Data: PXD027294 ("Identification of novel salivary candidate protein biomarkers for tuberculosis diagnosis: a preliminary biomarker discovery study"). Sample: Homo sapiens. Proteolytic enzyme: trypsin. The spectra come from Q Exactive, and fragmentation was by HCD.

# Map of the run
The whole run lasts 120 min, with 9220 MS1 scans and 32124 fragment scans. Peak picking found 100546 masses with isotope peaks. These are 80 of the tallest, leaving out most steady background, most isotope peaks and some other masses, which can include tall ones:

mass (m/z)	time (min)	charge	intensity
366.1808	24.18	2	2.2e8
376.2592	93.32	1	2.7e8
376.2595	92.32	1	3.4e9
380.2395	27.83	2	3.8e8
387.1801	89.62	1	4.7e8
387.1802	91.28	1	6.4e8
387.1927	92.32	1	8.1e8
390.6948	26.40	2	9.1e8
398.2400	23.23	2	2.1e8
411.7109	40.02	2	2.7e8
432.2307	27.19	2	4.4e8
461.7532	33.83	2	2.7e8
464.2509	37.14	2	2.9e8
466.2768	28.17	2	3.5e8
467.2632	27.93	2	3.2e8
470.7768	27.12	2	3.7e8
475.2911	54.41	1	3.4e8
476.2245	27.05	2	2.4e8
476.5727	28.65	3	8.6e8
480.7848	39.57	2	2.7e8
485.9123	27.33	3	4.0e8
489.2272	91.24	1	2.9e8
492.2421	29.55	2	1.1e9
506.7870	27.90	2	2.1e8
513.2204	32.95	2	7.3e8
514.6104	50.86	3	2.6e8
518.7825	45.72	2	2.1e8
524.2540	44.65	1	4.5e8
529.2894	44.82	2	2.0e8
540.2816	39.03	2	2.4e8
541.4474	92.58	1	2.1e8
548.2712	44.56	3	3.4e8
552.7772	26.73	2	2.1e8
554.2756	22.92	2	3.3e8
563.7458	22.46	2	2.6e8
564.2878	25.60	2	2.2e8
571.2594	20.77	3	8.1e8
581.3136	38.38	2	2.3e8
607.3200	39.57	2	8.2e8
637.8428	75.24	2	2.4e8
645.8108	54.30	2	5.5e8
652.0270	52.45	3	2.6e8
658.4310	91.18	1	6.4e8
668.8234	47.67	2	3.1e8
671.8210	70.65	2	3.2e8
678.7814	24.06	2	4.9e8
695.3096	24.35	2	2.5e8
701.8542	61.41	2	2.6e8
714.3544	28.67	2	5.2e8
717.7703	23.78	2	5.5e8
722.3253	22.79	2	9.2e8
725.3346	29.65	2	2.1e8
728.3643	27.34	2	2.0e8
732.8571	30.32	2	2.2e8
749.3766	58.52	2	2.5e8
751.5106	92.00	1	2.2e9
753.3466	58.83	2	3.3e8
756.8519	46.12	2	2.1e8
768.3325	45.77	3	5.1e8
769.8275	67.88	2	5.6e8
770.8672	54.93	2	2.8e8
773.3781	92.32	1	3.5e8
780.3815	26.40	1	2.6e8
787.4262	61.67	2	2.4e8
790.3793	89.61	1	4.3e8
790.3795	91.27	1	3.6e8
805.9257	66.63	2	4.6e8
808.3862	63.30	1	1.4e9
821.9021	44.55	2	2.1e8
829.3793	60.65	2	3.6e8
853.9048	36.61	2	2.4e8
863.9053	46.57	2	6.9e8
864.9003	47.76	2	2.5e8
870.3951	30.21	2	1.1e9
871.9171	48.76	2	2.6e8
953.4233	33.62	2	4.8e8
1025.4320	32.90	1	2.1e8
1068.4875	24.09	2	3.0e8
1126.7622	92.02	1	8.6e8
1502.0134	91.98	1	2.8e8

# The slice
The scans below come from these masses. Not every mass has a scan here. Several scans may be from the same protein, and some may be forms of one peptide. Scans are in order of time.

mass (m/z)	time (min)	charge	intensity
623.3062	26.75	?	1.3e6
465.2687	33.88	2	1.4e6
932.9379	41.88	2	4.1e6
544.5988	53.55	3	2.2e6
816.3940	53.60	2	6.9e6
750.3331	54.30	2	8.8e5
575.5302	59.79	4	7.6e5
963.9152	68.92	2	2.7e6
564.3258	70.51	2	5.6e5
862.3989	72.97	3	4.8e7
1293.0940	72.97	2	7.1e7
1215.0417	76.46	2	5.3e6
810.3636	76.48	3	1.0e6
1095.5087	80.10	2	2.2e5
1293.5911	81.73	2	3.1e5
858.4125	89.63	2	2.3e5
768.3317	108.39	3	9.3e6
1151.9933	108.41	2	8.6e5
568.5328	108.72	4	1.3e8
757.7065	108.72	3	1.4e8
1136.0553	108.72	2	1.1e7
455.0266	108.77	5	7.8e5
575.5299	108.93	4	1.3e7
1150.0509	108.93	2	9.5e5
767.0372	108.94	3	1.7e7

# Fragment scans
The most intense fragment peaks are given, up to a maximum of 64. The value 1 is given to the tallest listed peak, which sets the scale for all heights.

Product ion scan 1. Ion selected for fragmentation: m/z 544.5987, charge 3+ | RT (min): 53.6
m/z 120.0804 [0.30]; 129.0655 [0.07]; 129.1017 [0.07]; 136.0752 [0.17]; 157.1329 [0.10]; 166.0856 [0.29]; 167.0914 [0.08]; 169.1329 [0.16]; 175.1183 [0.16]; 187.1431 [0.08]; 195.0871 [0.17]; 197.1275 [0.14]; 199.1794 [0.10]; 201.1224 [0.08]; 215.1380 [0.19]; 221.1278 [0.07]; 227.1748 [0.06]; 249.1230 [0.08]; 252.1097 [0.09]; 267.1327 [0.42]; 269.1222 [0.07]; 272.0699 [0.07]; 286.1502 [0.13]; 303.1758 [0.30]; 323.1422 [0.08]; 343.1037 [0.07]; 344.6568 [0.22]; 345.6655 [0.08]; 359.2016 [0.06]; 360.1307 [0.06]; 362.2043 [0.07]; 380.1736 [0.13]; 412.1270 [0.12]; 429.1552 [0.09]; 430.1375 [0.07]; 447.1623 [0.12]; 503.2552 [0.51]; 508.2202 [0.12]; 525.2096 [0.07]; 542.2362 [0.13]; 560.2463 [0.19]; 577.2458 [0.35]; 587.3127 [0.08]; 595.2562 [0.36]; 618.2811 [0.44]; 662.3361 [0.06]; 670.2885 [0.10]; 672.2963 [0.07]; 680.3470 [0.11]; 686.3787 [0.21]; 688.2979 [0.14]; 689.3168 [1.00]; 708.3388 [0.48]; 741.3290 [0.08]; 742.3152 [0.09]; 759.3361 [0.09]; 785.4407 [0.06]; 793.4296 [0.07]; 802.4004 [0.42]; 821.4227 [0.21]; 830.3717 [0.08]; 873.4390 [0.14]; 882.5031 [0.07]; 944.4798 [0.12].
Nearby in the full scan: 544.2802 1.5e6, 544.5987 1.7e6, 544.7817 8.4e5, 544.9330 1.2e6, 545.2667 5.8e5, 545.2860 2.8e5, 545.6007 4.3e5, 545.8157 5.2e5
ID: QC[+57.0215]ASLQAAIADAEQR
Est. probability: 0.99
Other possibilities: none found
Source protein: Keratin, type II cytoskeletal 6C (KRT6C, P48668) (or a close relative), a common contaminant
Fragment annotation: y_6 = 689.32; y_4 = 503.26; y_5 = 618.28; y_7 = 802.40; y_2 = 303.18; b_5 = 560.25; y_1 = 175.12; b_6 = 688.30; y_8 = 873.44; b_5-H2O = 542.24; y_2-NH3 = 286.15; y_9 = 944.48; b_4 = 447.16; b_6-H2O = 670.29; b_4-H2O = 429.16; b_7-NH3 = 742.32; b_7 = 759.34; b_8 = 830.37; int. SL = 201.12; b_7-H2O = 741.33; b_2-NH3 = 272.07; b_4-NH3 = 430.14; y_6-NH3 = 672.30; b_3-NH3 = 343.10; b_3 = 360.13

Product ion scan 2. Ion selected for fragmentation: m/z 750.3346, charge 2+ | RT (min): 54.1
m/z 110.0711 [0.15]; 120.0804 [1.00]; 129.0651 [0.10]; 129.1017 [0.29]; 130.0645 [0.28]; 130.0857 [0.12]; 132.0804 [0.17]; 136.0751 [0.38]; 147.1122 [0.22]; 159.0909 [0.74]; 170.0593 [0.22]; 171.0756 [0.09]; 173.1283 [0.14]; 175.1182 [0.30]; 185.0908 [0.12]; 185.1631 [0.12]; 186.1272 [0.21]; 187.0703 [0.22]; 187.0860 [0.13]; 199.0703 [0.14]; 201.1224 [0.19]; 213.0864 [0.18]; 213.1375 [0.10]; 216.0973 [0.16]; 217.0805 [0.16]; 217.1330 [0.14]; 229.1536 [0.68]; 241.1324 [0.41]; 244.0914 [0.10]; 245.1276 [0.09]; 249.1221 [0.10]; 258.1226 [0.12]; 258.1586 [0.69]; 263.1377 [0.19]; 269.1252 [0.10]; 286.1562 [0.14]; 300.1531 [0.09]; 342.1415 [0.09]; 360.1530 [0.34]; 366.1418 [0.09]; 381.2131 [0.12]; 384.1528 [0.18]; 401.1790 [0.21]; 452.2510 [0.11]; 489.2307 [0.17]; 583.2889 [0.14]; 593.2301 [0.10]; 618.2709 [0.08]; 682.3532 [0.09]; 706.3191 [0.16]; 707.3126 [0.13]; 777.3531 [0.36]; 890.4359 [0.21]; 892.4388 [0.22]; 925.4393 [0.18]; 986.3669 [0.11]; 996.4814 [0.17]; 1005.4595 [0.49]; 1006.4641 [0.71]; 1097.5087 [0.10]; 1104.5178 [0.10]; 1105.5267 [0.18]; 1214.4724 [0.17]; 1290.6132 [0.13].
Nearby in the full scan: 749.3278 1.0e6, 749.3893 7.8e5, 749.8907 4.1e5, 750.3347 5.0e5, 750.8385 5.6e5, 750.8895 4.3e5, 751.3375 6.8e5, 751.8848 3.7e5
ID: ADTDTADQVMASFK
Est. probability: 0.98
Other possibilities: none found
Source protein: Alpha-actinin-1 (ACTN1, P12814)
Fragment annotation: imm F = 120.08; y_1-H2O = 129.10; b_2 = 187.07; y_1 = 147.11; y_8 = 925.44; y_9 = 996.48; y_13-NH3++ = 706.32; y_5 = 583.29; y_3 = 381.21; y_1-NH3 = 130.09; y_4 = 452.25; y_10 = 1097.51; y_6 = 682.35

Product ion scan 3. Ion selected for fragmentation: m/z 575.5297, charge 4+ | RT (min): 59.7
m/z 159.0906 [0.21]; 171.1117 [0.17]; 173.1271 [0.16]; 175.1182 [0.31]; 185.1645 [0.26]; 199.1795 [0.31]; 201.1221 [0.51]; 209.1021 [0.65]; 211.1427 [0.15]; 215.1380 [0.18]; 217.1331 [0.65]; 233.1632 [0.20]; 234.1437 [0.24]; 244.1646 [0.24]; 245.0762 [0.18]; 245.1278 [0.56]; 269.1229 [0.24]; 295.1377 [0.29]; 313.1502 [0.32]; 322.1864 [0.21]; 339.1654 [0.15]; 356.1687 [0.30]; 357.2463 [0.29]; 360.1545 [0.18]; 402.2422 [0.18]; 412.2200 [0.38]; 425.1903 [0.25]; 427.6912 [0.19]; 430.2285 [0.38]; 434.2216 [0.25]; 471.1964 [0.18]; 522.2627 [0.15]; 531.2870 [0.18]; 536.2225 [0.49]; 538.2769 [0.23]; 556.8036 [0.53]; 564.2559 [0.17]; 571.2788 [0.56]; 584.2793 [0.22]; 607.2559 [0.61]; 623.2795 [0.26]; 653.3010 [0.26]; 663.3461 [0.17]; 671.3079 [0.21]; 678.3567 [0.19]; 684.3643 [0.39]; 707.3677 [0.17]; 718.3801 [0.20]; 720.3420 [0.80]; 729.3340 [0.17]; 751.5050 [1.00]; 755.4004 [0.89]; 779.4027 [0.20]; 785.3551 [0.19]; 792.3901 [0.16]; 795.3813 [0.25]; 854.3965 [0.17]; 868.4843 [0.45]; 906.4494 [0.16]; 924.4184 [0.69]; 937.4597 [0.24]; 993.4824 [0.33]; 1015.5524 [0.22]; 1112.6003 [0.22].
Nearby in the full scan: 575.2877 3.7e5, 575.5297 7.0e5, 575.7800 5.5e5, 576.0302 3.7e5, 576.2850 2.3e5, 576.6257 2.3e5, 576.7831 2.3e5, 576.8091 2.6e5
ID: AHFS[+27.9949]ISNSAEDPFIAIHAESK
Est. probability: 0.70
Other possibilities: AHFSIS[+27.9949]NSAEDPFIAIHAESK, 0.20
Source protein: Alpha-amylase 1A (AMY1A, P0DUB6) (or a close relative)
Fragment annotation for the leading candidate: y_7 = 755.40; b_2 = 209.10; y_5 = 571.28; y_10++ = 556.80; y_8 = 868.48; y_6 = 684.36; b_3 = 356.17; b_6-H2O = 653.30; y_4 = 434.22; y_2 = 234.14; y_10 = 1112.60; b_5 = 584.28; y_9 = 1015.55; int. AIH = 322.19; b_6 = 671.31; b_8-H2O++ = 427.69; b_7 = 785.36; b_4 = 471.20; int. DPF = 360.15

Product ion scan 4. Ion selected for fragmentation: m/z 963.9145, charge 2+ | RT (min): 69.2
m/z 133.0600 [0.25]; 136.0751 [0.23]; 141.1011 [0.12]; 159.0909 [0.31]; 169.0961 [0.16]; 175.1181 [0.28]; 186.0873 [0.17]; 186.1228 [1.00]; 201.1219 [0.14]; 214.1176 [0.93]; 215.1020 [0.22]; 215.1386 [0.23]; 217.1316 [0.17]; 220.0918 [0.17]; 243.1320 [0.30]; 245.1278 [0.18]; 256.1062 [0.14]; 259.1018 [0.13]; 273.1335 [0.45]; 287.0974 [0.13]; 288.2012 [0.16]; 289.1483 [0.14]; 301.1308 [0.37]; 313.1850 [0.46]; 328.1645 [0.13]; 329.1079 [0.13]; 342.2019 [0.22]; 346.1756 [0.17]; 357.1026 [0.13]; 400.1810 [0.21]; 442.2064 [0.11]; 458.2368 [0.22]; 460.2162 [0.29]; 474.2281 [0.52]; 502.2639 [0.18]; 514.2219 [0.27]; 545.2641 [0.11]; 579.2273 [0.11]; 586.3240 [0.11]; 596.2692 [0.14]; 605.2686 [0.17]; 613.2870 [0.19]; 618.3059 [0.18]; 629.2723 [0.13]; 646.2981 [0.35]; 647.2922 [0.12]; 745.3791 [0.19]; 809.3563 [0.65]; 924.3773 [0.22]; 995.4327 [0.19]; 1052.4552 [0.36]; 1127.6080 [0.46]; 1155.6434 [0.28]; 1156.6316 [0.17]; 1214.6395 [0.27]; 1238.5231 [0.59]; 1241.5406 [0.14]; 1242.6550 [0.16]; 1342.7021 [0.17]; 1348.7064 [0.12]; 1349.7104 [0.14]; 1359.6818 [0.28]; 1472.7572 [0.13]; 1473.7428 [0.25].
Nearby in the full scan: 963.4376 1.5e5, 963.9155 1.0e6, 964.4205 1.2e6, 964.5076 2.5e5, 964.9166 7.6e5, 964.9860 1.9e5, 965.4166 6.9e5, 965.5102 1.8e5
ID: NVVDGQPFTNWYDNGSN
Est. probability: 0.70
Other possibilities: none found
Source protein: Alpha-amylase 1A (AMY1A, P0DUB6) (or a close relative), if the peptide is right
Fragment annotation: a_2 = 186.12; b_2 = 214.12; int. PFTNWY = 809.36; b_3 = 313.19; int. PFTNW = 646.30; imm W = 159.09; int. PFTN = 460.22; y_1 = 133.06; imm Y = 136.08; int. VDGQ = 400.18; b_6 = 613.29; y_2 = 220.09; int. PFT = 346.18; b_6-NH3 = 596.27; b_11-NH3 = 1241.54; int. PFT-H2O = 328.16; y_3-H2O = 259.10; int. DNG = 287.10

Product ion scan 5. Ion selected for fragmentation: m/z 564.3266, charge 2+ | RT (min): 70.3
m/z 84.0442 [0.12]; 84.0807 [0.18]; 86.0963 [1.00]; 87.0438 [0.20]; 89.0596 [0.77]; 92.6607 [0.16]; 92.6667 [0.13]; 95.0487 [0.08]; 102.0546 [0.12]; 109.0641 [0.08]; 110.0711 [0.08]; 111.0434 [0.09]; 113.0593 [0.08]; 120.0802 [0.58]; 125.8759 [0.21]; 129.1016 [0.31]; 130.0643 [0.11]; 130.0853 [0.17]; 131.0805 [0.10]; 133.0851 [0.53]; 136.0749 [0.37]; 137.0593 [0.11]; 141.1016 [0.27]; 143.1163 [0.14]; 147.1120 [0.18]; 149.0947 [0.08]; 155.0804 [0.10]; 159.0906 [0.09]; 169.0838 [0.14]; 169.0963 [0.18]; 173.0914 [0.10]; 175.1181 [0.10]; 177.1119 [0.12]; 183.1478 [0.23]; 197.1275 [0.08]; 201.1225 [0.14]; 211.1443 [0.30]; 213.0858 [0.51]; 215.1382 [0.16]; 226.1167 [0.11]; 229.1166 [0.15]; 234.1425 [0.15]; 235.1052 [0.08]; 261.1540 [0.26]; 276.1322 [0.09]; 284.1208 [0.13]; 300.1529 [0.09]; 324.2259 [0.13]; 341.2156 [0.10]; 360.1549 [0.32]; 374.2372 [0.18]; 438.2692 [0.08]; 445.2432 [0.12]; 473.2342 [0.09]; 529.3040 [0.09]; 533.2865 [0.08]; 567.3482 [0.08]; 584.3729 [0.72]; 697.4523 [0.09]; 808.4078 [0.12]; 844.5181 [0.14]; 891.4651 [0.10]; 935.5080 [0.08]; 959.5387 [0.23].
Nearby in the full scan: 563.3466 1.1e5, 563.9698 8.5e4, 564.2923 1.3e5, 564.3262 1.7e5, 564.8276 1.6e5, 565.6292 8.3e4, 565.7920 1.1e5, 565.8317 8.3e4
ID: APDFLPLLNK
Est. probability: 0.99
Other possibilities: none found
Source protein: Protein XRP2 (RP2, O75695)
Fragment annotation: imm L/I = 86.10; y_5 = 584.37; imm F = 120.08; int. PDF = 360.15; y_1-H2O = 129.10; a_2 = 141.10; y_2 = 261.15; y_8 = 959.54; y_1 = 147.11; y_3 = 374.24; b_2 = 169.10; imm K-NH3 = 84.08; y_1-NH3 = 130.09; y_7 = 844.52; int. LPL = 324.23; b_3 = 284.12; int. LLN = 341.22; int. PDFL = 473.23; y_6 = 697.45; int. PLLN = 438.27; y_5-NH3 = 567.35

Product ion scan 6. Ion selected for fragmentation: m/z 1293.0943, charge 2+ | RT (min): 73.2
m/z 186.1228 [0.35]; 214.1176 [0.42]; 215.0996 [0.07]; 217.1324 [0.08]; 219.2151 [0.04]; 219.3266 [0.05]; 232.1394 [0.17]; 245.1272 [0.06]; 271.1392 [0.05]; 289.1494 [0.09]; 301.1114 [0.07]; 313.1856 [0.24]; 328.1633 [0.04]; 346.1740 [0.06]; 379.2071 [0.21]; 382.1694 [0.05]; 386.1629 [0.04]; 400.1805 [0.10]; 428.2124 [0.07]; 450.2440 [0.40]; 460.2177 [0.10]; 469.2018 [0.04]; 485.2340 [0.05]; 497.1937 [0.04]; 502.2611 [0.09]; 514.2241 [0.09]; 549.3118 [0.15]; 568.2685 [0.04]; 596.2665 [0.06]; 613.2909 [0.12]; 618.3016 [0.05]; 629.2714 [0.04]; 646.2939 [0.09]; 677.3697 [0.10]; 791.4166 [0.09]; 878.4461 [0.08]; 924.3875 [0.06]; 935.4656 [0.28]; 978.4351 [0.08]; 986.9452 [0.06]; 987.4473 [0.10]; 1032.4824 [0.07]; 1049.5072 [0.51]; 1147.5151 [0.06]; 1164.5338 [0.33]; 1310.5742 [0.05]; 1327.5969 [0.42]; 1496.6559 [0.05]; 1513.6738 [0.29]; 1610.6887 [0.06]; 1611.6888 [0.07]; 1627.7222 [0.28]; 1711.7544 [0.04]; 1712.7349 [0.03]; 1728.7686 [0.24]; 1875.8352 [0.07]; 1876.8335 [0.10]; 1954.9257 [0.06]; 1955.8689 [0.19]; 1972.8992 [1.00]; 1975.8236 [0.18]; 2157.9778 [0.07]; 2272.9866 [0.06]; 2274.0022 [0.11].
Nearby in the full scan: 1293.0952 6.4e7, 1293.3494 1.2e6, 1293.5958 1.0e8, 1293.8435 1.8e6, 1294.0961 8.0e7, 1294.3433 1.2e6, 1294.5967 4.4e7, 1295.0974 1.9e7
ID: NVVDGQPFTNWYDNGSNQVAFGR
Est. probability: 0.99
Other possibilities: none found
Source protein: Alpha-amylase 1A (AMY1A, P0DUB6) (or a close relative)
Fragment annotation: y_17 = 1972.90; y_10 = 1049.51; y_12 = 1327.60; b_2 = 214.12; y_4 = 450.24; a_2 = 186.12; y_11 = 1164.53; y_13 = 1513.67; y_9 = 935.47; y_14 = 1627.72; b_3 = 313.19; y_15 = 1728.77; y_3 = 379.21; y_17-NH3 = 1955.87; y_2 = 232.14; y_5 = 549.31; b_6 = 613.29; y_20 M+1 = 2274.00; int. PFTN = 460.22; y_16 M+1 = 1876.83; int. VDGQ = 400.18; y_17++ M+1 = 987.45; y_6 = 677.37; y_7 = 791.42; int. PFTNW = 646.29; int. PF-CO = 217.13; y_17-NH3++ = 978.44; y_8 = 878.45; int. VD = 215.10; y_16 = 1875.84; int. DGQ = 301.11; y_14-NH3 M+1 = 1611.69; y_19 = 2157.98; b_4 = 428.21; y_10-NH3 = 1032.48; b_6-NH3 = 596.27; int. PF = 245.13; y_14-NH3 = 1610.69; y_20 = 2272.99; y_17++ = 986.95; int. PFT = 346.17; y_11-NH3 = 1147.52; b_5 = 485.23; y_12-NH3 = 1310.57; y_13-NH3 = 1496.66; int. PFT-H2O = 328.16

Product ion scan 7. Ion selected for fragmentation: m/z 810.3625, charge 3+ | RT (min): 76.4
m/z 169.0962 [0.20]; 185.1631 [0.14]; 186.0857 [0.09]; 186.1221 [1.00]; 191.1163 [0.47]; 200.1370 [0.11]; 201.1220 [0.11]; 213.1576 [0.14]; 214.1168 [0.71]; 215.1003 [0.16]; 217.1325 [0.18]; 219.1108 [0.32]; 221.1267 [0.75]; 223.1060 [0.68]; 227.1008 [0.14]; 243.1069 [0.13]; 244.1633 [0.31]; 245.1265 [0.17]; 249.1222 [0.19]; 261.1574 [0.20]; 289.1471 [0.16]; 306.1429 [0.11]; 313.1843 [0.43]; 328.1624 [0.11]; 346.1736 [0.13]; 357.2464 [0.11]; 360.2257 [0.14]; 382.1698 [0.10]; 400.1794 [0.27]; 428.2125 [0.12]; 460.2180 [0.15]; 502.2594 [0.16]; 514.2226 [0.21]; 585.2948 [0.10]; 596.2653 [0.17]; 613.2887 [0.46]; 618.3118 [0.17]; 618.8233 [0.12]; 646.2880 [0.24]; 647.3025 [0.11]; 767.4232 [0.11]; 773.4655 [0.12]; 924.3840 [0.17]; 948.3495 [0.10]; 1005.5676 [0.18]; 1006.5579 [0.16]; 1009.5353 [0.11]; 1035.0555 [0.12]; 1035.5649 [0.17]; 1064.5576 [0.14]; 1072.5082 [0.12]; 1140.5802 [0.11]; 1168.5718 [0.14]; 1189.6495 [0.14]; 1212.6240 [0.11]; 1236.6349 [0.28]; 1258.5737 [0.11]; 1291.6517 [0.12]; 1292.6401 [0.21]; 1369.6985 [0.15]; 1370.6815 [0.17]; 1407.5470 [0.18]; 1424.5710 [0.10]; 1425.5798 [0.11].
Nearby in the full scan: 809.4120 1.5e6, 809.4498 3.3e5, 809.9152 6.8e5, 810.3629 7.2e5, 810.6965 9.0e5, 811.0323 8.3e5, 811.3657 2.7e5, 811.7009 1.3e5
Compared with scan 6, this peptide measures about 156.11 Da lighter. Shared peaks include scan 6's b_2, b_3, b_4 and b_6. Moved by the same mass: scan 6's y_3 to 223.11 (y_2 here).
ID: NVVDGQPFTNWYDNGSNQVAFG
Est. probability: 0.90
Other possibilities: none found
Source protein: Alpha-amylase 1A (AMY1A, P0DUB6) (or a close relative)
Fragment annotation: a_2 = 186.12; b_2 = 214.12; y_2 = 223.11; b_6 = 613.29; b_3 = 313.18; int. VDGQ = 400.18; int. PFTNW = 646.29; b_6-NH3 = 596.27; int. PFTN = 460.22; int. PFT = 346.17; b_4 = 428.21; int. PFT-H2O = 328.16; b_11 = 1258.57; a_6 = 585.29

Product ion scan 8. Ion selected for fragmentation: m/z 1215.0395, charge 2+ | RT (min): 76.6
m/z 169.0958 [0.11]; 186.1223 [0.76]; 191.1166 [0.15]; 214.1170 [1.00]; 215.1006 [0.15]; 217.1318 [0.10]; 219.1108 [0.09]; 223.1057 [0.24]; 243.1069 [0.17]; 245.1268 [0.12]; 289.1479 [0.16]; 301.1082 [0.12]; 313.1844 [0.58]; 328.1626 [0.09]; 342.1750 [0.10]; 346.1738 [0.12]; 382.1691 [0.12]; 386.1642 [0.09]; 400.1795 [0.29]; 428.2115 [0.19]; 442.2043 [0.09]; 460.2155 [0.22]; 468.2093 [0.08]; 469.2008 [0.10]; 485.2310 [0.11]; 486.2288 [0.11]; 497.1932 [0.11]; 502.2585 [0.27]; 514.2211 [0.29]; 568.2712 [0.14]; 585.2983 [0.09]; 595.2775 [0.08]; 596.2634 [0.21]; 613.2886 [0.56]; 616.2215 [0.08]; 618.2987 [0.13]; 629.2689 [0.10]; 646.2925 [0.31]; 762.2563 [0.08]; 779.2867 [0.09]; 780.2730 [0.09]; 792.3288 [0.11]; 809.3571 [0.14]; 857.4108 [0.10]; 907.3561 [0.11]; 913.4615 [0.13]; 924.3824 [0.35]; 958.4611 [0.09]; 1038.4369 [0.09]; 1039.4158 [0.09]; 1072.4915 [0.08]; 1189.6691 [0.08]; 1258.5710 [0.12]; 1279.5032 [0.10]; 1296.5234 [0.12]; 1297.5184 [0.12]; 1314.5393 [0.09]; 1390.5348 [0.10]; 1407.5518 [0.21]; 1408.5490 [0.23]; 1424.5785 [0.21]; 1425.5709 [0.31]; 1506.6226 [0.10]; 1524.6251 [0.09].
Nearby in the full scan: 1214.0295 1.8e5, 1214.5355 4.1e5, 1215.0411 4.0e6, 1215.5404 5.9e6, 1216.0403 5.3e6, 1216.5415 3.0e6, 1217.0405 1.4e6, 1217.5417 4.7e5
Same neutral mass as scan 7, in a different charge state and at about the same time. Recurring here: scan 7's b_2, b_3, b_4, b_6, b_11 and y_2.
ID: NVVDGQPFTNWYDNGSNQVAFG
Est. probability: 0.90
Other possibilities: none found
Source protein: Alpha-amylase 1A (AMY1A, P0DUB6) (or a close relative)
Fragment annotation: b_2 = 214.12; a_2 = 186.12; b_3 = 313.18; b_6 = 613.29; int. PFTNW = 646.29; int. VDGQ = 400.18; y_2 = 223.11; int. PFTN = 460.22; b_6-NH3 = 596.26; b_4 = 428.21; int. PFTNWY = 809.36; b_11 = 1258.57; int. PFT = 346.17; b_5 = 485.23; b_8 = 857.41; int. NQV = 342.18; a_6 = 585.30; int. PFT-H2O = 328.16; b_9 = 958.46; b_6-H2O = 595.28; b_10 = 1072.49; b_5-NH3 = 468.21

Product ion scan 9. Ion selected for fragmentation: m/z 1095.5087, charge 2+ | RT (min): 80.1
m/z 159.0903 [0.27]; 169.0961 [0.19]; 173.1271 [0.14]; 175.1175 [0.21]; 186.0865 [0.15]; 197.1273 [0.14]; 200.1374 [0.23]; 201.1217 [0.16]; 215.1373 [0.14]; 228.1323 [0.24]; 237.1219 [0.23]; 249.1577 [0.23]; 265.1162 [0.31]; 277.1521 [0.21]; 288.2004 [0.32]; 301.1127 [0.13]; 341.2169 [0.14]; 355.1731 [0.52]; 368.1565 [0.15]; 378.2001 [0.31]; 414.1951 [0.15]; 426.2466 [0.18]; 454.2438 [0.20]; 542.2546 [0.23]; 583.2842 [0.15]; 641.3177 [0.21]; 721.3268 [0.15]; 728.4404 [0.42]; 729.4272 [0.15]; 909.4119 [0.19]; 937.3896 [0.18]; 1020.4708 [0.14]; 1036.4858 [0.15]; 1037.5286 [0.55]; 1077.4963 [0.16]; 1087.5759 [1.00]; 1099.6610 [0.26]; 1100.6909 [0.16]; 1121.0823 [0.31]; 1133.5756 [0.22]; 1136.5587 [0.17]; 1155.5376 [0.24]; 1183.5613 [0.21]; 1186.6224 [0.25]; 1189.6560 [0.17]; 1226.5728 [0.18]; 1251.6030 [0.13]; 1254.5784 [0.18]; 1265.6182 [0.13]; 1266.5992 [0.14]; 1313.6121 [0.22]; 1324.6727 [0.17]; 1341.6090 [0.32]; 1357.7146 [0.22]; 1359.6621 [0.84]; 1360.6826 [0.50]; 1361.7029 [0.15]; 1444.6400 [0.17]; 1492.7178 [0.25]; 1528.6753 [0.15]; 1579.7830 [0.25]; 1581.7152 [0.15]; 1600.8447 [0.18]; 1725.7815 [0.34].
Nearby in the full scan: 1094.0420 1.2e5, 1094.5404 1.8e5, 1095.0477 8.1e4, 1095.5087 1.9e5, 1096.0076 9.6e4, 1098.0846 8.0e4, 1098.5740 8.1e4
ID: IYTSPTWSAFVTDSSWS[+27.9949]AR
Est. probability: 0.30
Other possibilities: IYTSPTWSAFVTDS[+27.9949]SWSAR, 0.25; IYTSPTWSAFVTDSS[+27.9949]WSAR, 0.25
Source protein: Galectin-3-binding protein (LGALS3BP, Q08380)
Fragment annotation for the leading candidate: y_15 = 1725.78; y_12 = 1341.61; b_3 = 378.20; imm W = 159.09; a_2 = 249.16; y_10 = 1183.56; b_2 = 277.15; y_1 = 175.12; y_8 = 937.39; y_11 = 1254.58; b_10-H2O = 1136.56; y_9 = 1036.49; y_6 = 721.33

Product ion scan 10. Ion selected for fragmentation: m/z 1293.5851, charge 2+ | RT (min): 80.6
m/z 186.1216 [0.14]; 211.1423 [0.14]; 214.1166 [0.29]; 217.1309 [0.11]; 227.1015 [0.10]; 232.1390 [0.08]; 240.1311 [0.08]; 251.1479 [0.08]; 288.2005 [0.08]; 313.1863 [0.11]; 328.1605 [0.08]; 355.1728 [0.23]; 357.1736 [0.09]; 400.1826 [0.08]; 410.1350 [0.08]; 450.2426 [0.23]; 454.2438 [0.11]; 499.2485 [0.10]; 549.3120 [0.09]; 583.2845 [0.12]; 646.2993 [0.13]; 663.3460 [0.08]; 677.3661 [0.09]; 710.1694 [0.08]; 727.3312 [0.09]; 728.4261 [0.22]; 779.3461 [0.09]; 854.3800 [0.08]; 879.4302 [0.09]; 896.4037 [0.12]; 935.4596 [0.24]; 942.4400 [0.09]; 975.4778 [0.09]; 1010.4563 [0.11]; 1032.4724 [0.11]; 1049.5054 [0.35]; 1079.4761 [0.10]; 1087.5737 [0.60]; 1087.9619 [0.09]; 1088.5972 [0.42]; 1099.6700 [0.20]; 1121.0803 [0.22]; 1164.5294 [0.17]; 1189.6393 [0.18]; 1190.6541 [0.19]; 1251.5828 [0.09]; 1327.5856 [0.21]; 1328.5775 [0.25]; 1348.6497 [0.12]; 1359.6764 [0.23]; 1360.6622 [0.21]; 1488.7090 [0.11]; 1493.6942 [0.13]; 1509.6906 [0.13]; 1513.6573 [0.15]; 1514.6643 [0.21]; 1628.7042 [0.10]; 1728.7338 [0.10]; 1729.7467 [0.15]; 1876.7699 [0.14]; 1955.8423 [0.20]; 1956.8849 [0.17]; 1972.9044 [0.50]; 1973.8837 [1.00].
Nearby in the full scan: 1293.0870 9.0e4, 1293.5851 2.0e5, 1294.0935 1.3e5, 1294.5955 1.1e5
Compared with scan 6, the neutral mass is about 0.98 Da heavier. Shared peaks include that scan's y_4, y_5, y_6, y_9, y_10, y_11, y_12 and y_13. Shifted by that mass: scan 6's y_14 to 1628.70, y_15 to 1729.75, y_17 to 1973.88.
ID: NVVDGQPFTN[+0.9840]WYDNGSNQVAFGR
Est. probability: 0.90
Other possibilities: none found
Source protein: Alpha-amylase 1A (AMY1A, P0DUB6) (or a close relative)
Fragment annotation: y_17 = 1973.88; y_10 = 1049.51; b_2 = 214.12; y_12 M+1 = 1328.58; y_9 = 935.46; y_4 = 450.24; y_12 = 1327.59; y_13 M+1 = 1514.66; y_17-H2O = 1955.84; y_11 = 1164.53; y_15 = 1729.75; y_13 = 1513.66; a_2 = 186.12; y_10-NH3 = 1032.47; b_3 = 313.19; y_14 = 1628.70; y_6 = 677.37; y_5 = 549.31; y_2 = 232.14; int. VDGQ = 400.18

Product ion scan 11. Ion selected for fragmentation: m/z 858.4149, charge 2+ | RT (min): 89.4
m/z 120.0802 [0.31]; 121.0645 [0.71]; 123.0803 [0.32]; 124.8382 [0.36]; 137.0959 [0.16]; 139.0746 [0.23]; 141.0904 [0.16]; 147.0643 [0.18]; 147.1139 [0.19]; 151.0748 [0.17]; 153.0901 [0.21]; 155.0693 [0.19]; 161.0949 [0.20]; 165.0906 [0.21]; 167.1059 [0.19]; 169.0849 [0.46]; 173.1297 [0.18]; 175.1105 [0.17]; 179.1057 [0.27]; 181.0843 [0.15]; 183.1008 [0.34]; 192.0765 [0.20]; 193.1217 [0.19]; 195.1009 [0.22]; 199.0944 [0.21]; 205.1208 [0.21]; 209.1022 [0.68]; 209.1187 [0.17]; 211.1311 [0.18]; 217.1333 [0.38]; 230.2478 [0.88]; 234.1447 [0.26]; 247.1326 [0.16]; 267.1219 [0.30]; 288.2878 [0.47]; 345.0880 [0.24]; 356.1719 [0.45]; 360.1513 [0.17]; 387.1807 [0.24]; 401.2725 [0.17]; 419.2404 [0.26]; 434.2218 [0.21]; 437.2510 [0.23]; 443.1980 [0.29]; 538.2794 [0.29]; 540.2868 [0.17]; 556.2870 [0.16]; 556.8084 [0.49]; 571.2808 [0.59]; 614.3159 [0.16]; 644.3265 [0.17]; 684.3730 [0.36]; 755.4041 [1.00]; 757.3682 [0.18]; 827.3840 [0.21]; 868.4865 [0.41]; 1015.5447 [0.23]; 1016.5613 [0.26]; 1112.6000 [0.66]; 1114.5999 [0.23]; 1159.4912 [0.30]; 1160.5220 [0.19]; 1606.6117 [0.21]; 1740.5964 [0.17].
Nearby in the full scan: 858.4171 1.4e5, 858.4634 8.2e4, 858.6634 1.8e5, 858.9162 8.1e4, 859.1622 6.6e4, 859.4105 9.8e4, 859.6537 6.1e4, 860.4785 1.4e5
ID: SNSAEDPFIAIHAESK
Est. probability: 0.99
Other possibilities: none found
Source protein: Alpha-amylase 1A (AMY1A, P0DUB6) (or a close relative)
Fragment annotation: y_7 = 755.40; y_10 = 1112.60; y_5 = 571.28; y_10++ = 556.81; y_8 = 868.49; y_6 = 684.37; imm F = 120.08; y_2 = 234.14; y_9 = 1015.54; y_4 = 434.22; y_1 = 147.11; b_4 = 360.15; y_11++ = 614.32

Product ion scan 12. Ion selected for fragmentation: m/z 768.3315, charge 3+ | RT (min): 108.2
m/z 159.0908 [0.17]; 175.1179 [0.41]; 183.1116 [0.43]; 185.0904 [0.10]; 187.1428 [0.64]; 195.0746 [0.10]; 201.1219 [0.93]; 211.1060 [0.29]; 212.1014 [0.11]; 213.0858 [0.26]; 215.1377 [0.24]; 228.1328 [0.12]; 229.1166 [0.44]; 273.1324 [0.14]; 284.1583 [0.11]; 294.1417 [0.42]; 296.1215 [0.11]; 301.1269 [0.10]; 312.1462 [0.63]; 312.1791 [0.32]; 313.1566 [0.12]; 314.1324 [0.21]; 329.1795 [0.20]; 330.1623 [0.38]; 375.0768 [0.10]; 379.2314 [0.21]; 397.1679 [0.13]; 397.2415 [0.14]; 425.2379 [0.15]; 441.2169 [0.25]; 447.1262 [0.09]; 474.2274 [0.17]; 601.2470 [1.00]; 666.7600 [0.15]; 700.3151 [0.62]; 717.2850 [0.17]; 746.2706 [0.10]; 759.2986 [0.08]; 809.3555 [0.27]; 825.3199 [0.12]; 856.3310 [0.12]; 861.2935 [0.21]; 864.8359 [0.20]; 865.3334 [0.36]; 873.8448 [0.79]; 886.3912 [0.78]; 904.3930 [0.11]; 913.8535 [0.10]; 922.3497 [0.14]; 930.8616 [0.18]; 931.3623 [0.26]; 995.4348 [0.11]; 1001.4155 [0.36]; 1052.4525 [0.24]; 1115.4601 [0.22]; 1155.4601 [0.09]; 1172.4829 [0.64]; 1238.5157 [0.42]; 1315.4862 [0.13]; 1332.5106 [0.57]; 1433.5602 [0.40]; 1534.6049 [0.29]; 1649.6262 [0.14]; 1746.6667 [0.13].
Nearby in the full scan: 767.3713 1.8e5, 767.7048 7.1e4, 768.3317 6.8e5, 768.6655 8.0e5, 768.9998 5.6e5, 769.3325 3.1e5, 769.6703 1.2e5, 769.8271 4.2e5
ID: EVTINPDTTC[+57.0215]GNDWVC[+57.0215]EHR
Est. probability: 0.99
Other possibilities: none found
Source protein: Alpha-amylase 1A (AMY1A, P0DUB6) (or a close relative)
Fragment annotation: y_4 = 601.25; a_2 = 201.12; y_14++ = 873.84; y_6 = 886.39; y_9 = 1172.48; int. TI-CO = 187.14; y_5 = 700.32; y_10 = 1332.51; b_2 = 229.12; y_1 = 175.12; y_11 = 1433.56; b_3 = 330.16; y_7 = 1001.42; y_14-NH3++ = 865.33; y_2 = 312.18; y_12 = 1534.60; b_2-H2O = 211.11; y_15++ M+1 = 931.36; int. PD = 213.09; y_3 = 441.22; int. TI = 215.14; y_8 = 1115.46; int. PDT = 314.13; y_14-H2O++ = 864.84; int. TIN = 329.18; y_15++ = 930.86; y_11++ = 717.29; imm W = 159.09; b_4-H2O = 425.24; y_10++ = 666.76; y_13 = 1649.63; y_15-NH3++ = 922.35; y_10-NH3 = 1315.49; int. IN = 228.13; y_13++ = 825.32; int. PDT-H2O = 296.12; int. NP = 212.10; int. PD-CO = 185.09; y_4++ = 301.13; y_9-NH3 = 1155.46; int. C[+57.0215]GND = 447.13; y_12-NH3++ = 759.30

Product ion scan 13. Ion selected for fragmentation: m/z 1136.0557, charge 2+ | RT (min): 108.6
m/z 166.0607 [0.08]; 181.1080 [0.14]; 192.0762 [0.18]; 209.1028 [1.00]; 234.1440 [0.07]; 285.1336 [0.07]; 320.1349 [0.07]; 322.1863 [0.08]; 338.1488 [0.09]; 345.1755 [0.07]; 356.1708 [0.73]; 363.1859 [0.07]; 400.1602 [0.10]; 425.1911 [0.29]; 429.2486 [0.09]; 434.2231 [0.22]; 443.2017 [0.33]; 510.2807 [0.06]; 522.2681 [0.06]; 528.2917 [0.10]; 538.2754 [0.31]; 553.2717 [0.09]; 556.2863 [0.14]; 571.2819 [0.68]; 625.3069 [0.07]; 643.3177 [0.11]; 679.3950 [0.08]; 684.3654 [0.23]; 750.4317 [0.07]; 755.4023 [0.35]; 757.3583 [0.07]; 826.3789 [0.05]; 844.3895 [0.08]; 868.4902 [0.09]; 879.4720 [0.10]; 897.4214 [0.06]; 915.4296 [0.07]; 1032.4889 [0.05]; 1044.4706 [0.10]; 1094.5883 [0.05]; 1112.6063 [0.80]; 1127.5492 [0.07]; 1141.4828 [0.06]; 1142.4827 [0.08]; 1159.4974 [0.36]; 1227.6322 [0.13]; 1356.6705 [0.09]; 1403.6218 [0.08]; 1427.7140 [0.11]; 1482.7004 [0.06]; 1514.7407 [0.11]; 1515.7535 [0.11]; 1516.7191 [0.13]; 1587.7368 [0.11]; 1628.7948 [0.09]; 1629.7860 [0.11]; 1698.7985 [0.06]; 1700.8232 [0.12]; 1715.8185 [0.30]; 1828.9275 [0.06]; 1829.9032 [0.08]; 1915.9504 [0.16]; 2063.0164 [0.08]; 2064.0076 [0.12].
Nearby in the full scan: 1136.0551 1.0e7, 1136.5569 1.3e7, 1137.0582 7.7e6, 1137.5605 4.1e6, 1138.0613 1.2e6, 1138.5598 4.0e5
Compared with scan 11, this peptide measures about 555.28 Da heavier. Shared peaks include scan 11's y_2, y_4, y_5, y_6, y_7, y_8 and y_10. Shifted by that mass: scan 11's b_4 to 915.43 (b_9 here).
ID: AHFSISNSAEDPFIAIHAESK
Est. probability: 0.99
Other possibilities: none found
Source protein: Alpha-amylase 1A (AMY1A, P0DUB6) (or a close relative)
Fragment annotation: b_2 = 209.10; y_10 = 1112.61; b_3 = 356.17; y_5 = 571.28; b_11 = 1159.50; y_7 = 755.40; b_4 = 443.20; b_5-H2O = 538.28; y_16 = 1715.82; b_4-H2O = 425.19; y_6 = 684.37; y_4 = 434.22; y_18 = 1915.95; a_2 = 181.11; b_5 = 556.29; y_11 = 1227.63; y_19 M+1 = 2064.01; b_16 = 1700.82; y_14 M+1 = 1515.75; y_15 M+1 = 1629.79; y_13 = 1427.71; y_14 = 1514.74; b_6 = 643.32; b_15 = 1587.74; b_10 = 1044.47; a_5 = 528.29; int. PFIA = 429.25; y_15 = 1628.79; y_12 = 1356.67; y_8 = 868.49; y_5-H2O = 553.27; b_8 = 844.39; int. PFIAIH = 679.40; b_11-H2O M+1 = 1142.48; y_19 = 2063.02; b_13 = 1403.62; int. AIH = 322.19; b_6-H2O = 625.31; y_2 = 234.14; y_3 = 363.19; y_3-H2O = 345.18; b_7 = 757.36; precursor-NH3++ = 1127.55; b_9 = 915.43; int. HF = 285.13; b_9-H2O = 897.42; b_11-H2O = 1141.48; y_16-NH3 = 1698.80; b_8-H2O = 826.38; y_10-H2O = 1094.59

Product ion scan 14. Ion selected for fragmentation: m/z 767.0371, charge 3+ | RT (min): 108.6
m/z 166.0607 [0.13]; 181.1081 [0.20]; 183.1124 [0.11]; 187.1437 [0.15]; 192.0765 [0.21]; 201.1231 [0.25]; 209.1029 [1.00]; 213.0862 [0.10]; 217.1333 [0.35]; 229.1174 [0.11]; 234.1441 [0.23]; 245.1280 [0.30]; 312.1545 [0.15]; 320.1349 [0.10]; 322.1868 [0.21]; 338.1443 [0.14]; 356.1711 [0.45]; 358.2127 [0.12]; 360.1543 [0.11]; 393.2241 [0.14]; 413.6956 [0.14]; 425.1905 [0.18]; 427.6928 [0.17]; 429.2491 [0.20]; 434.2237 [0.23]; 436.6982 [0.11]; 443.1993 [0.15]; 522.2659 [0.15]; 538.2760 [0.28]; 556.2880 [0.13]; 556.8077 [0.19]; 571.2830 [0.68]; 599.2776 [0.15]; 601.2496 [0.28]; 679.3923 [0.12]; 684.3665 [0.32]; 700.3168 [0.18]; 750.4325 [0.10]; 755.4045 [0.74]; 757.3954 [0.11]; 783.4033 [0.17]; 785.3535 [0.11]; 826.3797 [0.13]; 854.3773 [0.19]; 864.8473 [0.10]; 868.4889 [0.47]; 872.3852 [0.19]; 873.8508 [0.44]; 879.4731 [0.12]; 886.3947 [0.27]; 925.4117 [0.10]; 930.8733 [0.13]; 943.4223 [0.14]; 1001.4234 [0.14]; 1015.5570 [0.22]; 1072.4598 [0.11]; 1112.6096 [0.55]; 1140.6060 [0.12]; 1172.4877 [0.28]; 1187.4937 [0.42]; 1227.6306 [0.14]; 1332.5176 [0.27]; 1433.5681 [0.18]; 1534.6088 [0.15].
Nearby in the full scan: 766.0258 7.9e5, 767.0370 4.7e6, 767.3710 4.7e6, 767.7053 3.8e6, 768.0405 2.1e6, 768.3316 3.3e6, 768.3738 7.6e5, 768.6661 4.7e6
Against scan 13, the neutral mass is about 27.99 Da heavier. Recurring here: that scan's y_2, y_4, y_5, y_6, y_7, y_8, y_10 and y_11. Moved by the same mass: that scan's b_7 to 785.35, b_8 to 872.39, b_9 to 943.42, b_10 to 1072.46, b_11 to 1187.49.
ID: AHFSIS[+27.9949]NSAEDPFIAIHAESK
Est. probability: 0.80
Other possibilities: AHFSISNS[+27.9949]AEDPFIAIHAESK, 0.05
Source protein: Alpha-amylase 1A (AMY1A, P0DUB6) (or a close relative)
Fragment annotation for the leading candidate: b_2 = 209.10; y_7 = 755.40; y_5 = 571.28; y_10 = 1112.61; y_8 = 868.49; b_3 = 356.17; b_11 = 1187.49; int. PF-CO = 217.13; y_6 = 684.37; int. PF = 245.13; b_5-H2O = 538.28; int. SI = 201.12; y_4 = 434.22; y_2 = 234.14; y_9 = 1015.56; int. AIH = 322.19; a_2 = 181.11; int. PFIA = 429.25; b_8-H2O = 854.38; b_8 = 872.39; y_10++ = 556.81; b_4-H2O = 425.19; b_8-H2O++ = 427.69; b_4 = 443.20; y_11 = 1227.63; b_9 = 943.42; int. HAE = 338.14; int. AIHA = 393.22; b_5 = 556.29; int. PFI = 358.21; int. PFIAIH = 679.39; b_7 = 785.35; int. IS[+27.9949] = 229.12; b_10 = 1072.46; int. SI-H2O = 183.11; b_8++ = 436.70; int. DPF = 360.15; int. DP = 213.09; int. HAE-H2O = 320.13; b_9-H2O = 925.41

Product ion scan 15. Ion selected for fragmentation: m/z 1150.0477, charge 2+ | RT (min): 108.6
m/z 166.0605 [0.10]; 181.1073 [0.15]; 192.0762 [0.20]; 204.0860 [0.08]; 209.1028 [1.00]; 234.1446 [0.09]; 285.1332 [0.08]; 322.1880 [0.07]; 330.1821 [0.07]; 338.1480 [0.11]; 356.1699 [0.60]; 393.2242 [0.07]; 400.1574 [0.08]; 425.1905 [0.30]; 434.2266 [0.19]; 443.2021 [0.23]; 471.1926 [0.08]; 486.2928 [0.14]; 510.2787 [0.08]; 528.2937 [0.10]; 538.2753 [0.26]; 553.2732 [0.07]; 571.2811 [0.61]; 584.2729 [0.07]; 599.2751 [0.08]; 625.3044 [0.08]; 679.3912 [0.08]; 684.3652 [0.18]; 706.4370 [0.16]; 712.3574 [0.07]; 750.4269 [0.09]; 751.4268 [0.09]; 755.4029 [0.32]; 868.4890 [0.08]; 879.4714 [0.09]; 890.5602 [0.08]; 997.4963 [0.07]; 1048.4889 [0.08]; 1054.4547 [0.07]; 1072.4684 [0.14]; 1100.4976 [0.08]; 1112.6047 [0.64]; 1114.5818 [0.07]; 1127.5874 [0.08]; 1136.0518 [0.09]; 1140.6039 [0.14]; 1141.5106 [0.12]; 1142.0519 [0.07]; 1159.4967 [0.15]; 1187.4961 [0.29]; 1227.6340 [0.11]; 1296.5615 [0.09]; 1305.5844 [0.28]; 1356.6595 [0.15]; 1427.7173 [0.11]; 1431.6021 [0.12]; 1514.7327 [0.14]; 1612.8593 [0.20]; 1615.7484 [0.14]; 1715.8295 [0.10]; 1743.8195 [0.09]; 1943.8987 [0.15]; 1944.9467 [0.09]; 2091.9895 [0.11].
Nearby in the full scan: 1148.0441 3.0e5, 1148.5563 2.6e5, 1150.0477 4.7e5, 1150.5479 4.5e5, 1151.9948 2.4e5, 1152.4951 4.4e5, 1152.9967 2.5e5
ID: AHFSIS[+27.9949]NSAEDPFIAIHAESK
Est. probability: 0.50
Other possibilities: AHFSISNS[+27.9949]AEDPFIAIHAESK, 0.35
Source protein: Alpha-amylase 1A (AMY1A, P0DUB6) (or a close relative)
Fragment annotation for the leading candidate: b_2 = 209.10; y_10 = 1112.60; y_5 = 571.28; b_3 = 356.17; y_7 = 755.40; b_4-H2O = 425.19; b_11 = 1187.50; b_5-H2O = 538.28; b_4 = 443.20; y_4 = 434.23; y_6 = 684.37; a_11 = 1159.50; a_2 = 181.11; y_12 = 1356.66; y_14 = 1514.73; b_15 = 1615.75; b_10 = 1072.47; b_13 = 1431.60; y_11 = 1227.63; y_13 = 1427.72; int. HAE = 338.15; y_16 = 1743.82; y_2 = 234.14; int. HF = 285.13; y_8 = 868.49; int. PFIAIH = 679.39; int. AIH = 322.19; b_10-H2O = 1054.45; y_5-H2O = 553.27; int. AIHA = 393.22

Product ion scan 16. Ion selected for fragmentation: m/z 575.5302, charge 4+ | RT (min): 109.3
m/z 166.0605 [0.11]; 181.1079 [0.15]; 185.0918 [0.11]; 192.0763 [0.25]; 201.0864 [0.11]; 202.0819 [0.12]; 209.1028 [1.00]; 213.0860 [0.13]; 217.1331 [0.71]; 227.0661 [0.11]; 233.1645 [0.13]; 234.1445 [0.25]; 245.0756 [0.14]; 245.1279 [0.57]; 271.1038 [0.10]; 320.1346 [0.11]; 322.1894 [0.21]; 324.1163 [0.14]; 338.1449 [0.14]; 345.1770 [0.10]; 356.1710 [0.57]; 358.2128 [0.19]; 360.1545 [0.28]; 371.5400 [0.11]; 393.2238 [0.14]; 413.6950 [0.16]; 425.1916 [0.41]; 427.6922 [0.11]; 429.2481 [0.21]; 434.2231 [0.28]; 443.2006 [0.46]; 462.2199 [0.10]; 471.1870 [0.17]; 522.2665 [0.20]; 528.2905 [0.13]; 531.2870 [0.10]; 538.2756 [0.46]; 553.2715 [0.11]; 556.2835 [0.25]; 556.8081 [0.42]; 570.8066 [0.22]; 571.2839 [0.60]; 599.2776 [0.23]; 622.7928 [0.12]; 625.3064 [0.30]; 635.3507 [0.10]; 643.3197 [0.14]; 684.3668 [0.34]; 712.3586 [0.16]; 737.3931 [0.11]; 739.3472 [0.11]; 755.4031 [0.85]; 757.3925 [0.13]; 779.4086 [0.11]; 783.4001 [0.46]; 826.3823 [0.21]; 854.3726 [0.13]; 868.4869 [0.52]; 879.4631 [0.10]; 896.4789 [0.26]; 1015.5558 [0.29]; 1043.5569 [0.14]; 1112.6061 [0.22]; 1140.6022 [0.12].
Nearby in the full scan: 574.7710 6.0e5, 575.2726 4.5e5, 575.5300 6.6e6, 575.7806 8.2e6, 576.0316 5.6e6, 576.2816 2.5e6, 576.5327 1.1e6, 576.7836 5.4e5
Against scan 13, this peptide measures about 27.99 Da heavier. Recurring here: scan 13's b_6, y_2, y_4, y_5, y_6, y_7, y_8 and y_10.
ID: AHFSISNS[+27.9949]AEDPFIAIHAESK
Est. probability: 0.80
Other possibilities: none found
Source protein: Alpha-amylase 1A (AMY1A, P0DUB6) (or a close relative), if the peptide is right
Fragment annotation: b_2 = 209.10; y_7 = 755.40; int. PF-CO = 217.13; y_5 = 571.28; int. PF = 245.13; b_3 = 356.17; y_8 = 868.49; b_5-H2O = 538.28; b_4 = 443.20; y_10++ = 556.81; b_4-H2O = 425.19; y_6 = 684.37; b_6-H2O = 625.31; y_9 = 1015.56; y_4 = 434.22; int. DPF = 360.15; b_5 = 556.28; y_2 = 234.14; y_10 = 1112.61; int. PFIA = 429.25; int. AIH = 322.19; int. PFI = 358.21; a_2 = 181.11; int. ED = 245.08; int. AIHA = 393.22; int. HAE = 338.14; b_6 = 643.32; a_5 = 528.29; int. DP = 213.09; b_8-H2O = 854.37; int. SN = 202.08; y_5-H2O = 553.27; int. AE = 201.09; y_7-H2O = 737.39; b_8-H2O++ = 427.69; int. ED-H2O = 227.07; int. HAE-H2O = 320.13; int. DP-CO = 185.09; b_7-H2O = 739.35; y_10+++ = 371.54; y_3-H2O = 345.18

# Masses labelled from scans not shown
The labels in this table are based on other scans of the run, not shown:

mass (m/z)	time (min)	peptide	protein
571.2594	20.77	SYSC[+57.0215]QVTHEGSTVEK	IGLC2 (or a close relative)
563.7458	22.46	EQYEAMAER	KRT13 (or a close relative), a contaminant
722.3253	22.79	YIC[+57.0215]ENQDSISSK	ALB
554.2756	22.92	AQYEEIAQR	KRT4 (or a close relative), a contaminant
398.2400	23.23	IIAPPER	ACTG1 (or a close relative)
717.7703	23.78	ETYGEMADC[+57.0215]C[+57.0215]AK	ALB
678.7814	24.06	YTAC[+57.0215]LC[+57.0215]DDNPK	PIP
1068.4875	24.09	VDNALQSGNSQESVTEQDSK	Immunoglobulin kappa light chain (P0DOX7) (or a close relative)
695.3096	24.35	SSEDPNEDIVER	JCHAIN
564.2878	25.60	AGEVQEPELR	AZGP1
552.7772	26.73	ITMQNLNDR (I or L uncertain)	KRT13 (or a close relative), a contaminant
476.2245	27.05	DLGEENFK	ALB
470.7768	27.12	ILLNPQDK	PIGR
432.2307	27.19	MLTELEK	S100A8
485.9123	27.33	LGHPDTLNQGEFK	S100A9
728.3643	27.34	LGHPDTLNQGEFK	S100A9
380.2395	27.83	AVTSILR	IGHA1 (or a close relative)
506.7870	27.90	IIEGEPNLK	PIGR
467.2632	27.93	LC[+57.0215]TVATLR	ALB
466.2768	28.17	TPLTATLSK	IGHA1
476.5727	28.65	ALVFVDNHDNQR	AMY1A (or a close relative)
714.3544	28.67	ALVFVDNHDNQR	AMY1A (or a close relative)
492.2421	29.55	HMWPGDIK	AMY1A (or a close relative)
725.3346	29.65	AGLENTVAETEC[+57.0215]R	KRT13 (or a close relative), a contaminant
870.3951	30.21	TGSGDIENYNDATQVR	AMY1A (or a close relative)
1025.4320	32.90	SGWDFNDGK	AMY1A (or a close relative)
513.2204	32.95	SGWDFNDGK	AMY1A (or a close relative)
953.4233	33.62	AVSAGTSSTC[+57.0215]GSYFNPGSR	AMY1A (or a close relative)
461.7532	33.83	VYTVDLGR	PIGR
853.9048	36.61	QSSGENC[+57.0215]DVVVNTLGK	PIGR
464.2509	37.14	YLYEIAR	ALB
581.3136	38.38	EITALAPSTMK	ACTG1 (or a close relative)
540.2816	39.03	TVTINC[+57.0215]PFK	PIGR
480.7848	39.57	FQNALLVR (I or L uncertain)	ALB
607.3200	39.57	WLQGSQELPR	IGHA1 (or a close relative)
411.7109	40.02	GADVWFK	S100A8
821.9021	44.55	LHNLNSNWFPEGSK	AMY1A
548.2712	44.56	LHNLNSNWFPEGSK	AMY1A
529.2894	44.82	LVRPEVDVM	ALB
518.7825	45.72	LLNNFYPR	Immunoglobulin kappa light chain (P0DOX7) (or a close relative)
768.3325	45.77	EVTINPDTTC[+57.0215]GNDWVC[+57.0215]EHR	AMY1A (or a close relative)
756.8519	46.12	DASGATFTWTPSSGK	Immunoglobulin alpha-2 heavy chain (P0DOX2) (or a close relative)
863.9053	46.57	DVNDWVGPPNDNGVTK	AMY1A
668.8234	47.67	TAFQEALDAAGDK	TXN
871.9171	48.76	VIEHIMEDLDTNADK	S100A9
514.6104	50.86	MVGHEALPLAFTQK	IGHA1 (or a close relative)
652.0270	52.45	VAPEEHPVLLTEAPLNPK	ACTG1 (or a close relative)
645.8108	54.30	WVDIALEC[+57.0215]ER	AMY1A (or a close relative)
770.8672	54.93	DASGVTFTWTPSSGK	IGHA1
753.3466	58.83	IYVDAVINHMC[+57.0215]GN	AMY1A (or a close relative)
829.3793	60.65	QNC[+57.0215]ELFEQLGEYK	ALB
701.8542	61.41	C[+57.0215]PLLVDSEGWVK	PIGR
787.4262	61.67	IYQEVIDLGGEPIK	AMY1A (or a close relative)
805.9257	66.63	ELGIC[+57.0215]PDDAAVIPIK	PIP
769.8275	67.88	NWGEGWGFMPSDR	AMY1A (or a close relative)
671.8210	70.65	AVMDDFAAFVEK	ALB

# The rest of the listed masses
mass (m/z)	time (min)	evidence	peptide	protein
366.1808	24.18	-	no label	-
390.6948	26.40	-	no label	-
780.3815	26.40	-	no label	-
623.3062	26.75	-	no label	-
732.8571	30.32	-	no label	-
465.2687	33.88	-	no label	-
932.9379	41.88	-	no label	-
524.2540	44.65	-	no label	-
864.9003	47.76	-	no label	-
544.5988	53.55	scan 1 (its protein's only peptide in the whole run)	QC[+57.0215]ASLQAAIADAEQR	KRT6C (or a close relative), a contaminant (rests on one peptide)
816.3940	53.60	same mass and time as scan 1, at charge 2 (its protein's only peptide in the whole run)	QC[+57.0215]ASLQAAIADAEQR	KRT6C (or a close relative), a contaminant (rests on one peptide)
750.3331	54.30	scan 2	ADTDTADQVMASFK	ACTN1
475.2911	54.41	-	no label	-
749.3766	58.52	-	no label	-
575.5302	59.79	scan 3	AHFS[+27.9949]ISNSAEDPFIAIHAESK (site uncertain)	AMY1A (or a close relative)
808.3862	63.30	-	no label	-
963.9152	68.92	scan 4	NVVDGQPFTNWYDNGSN (uncertain)	AMY1A (or a close relative), if the peptide is right
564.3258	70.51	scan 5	APDFLPLLNK	RP2
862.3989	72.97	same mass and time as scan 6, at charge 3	NVVDGQPFTNWYDNGSNQVAFGR	AMY1A (or a close relative)
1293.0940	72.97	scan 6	NVVDGQPFTNWYDNGSNQVAFGR	AMY1A (or a close relative)
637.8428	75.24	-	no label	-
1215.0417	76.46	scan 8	NVVDGQPFTNWYDNGSNQVAFG	AMY1A (or a close relative)
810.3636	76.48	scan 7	NVVDGQPFTNWYDNGSNQVAFG	AMY1A (or a close relative)
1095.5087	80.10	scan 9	IYTSPTWSAFVTDSSWS[+27.9949]AR (site uncertain)	LGALS3BP
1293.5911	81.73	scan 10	NVVDGQPFTN[+0.9840]WYDNGSNQVAFGR	AMY1A (or a close relative)
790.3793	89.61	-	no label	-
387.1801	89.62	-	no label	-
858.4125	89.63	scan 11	SNSAEDPFIAIHAESK	AMY1A (or a close relative)
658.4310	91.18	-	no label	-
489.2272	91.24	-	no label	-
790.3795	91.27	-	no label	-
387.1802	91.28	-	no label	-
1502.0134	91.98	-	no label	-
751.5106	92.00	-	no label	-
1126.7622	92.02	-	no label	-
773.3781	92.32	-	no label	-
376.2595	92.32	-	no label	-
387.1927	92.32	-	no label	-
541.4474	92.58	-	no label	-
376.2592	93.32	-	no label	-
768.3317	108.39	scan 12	EVTINPDTTC[+57.0215]GNDWVC[+57.0215]EHR	AMY1A (or a close relative)
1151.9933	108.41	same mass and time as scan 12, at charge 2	EVTINPDTTC[+57.0215]GNDWVC[+57.0215]EHR	AMY1A (or a close relative)
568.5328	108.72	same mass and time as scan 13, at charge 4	AHFSISNSAEDPFIAIHAESK	AMY1A (or a close relative)
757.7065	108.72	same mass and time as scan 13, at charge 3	AHFSISNSAEDPFIAIHAESK	AMY1A (or a close relative)
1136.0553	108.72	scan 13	AHFSISNSAEDPFIAIHAESK	AMY1A (or a close relative)
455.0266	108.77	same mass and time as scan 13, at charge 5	AHFSISNSAEDPFIAIHAESK	AMY1A (or a close relative)
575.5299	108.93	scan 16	AHFSISNS[+27.9949]AEDPFIAIHAESK (uncertain)	AMY1A (or a close relative), if the peptide is right
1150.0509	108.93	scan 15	AHFSIS[+27.9949]NSAEDPFIAIHAESK (site uncertain)	AMY1A (or a close relative)
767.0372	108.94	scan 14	AHFSIS[+27.9949]NSAEDPFIAIHAESK (site uncertain)	AMY1A (or a close relative)

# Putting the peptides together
- Scans 3, 6, 7, 8, 10, 11, 12, 13, 14 and 15: 5 peptides of Alpha-amylase 1A (AMY1A, P0DUB6). These scans cover residues 384-402, 414-436 and 490-510 of its 511 residues. Each could also come from a close relative. Scans 4 and 16 may belong here too.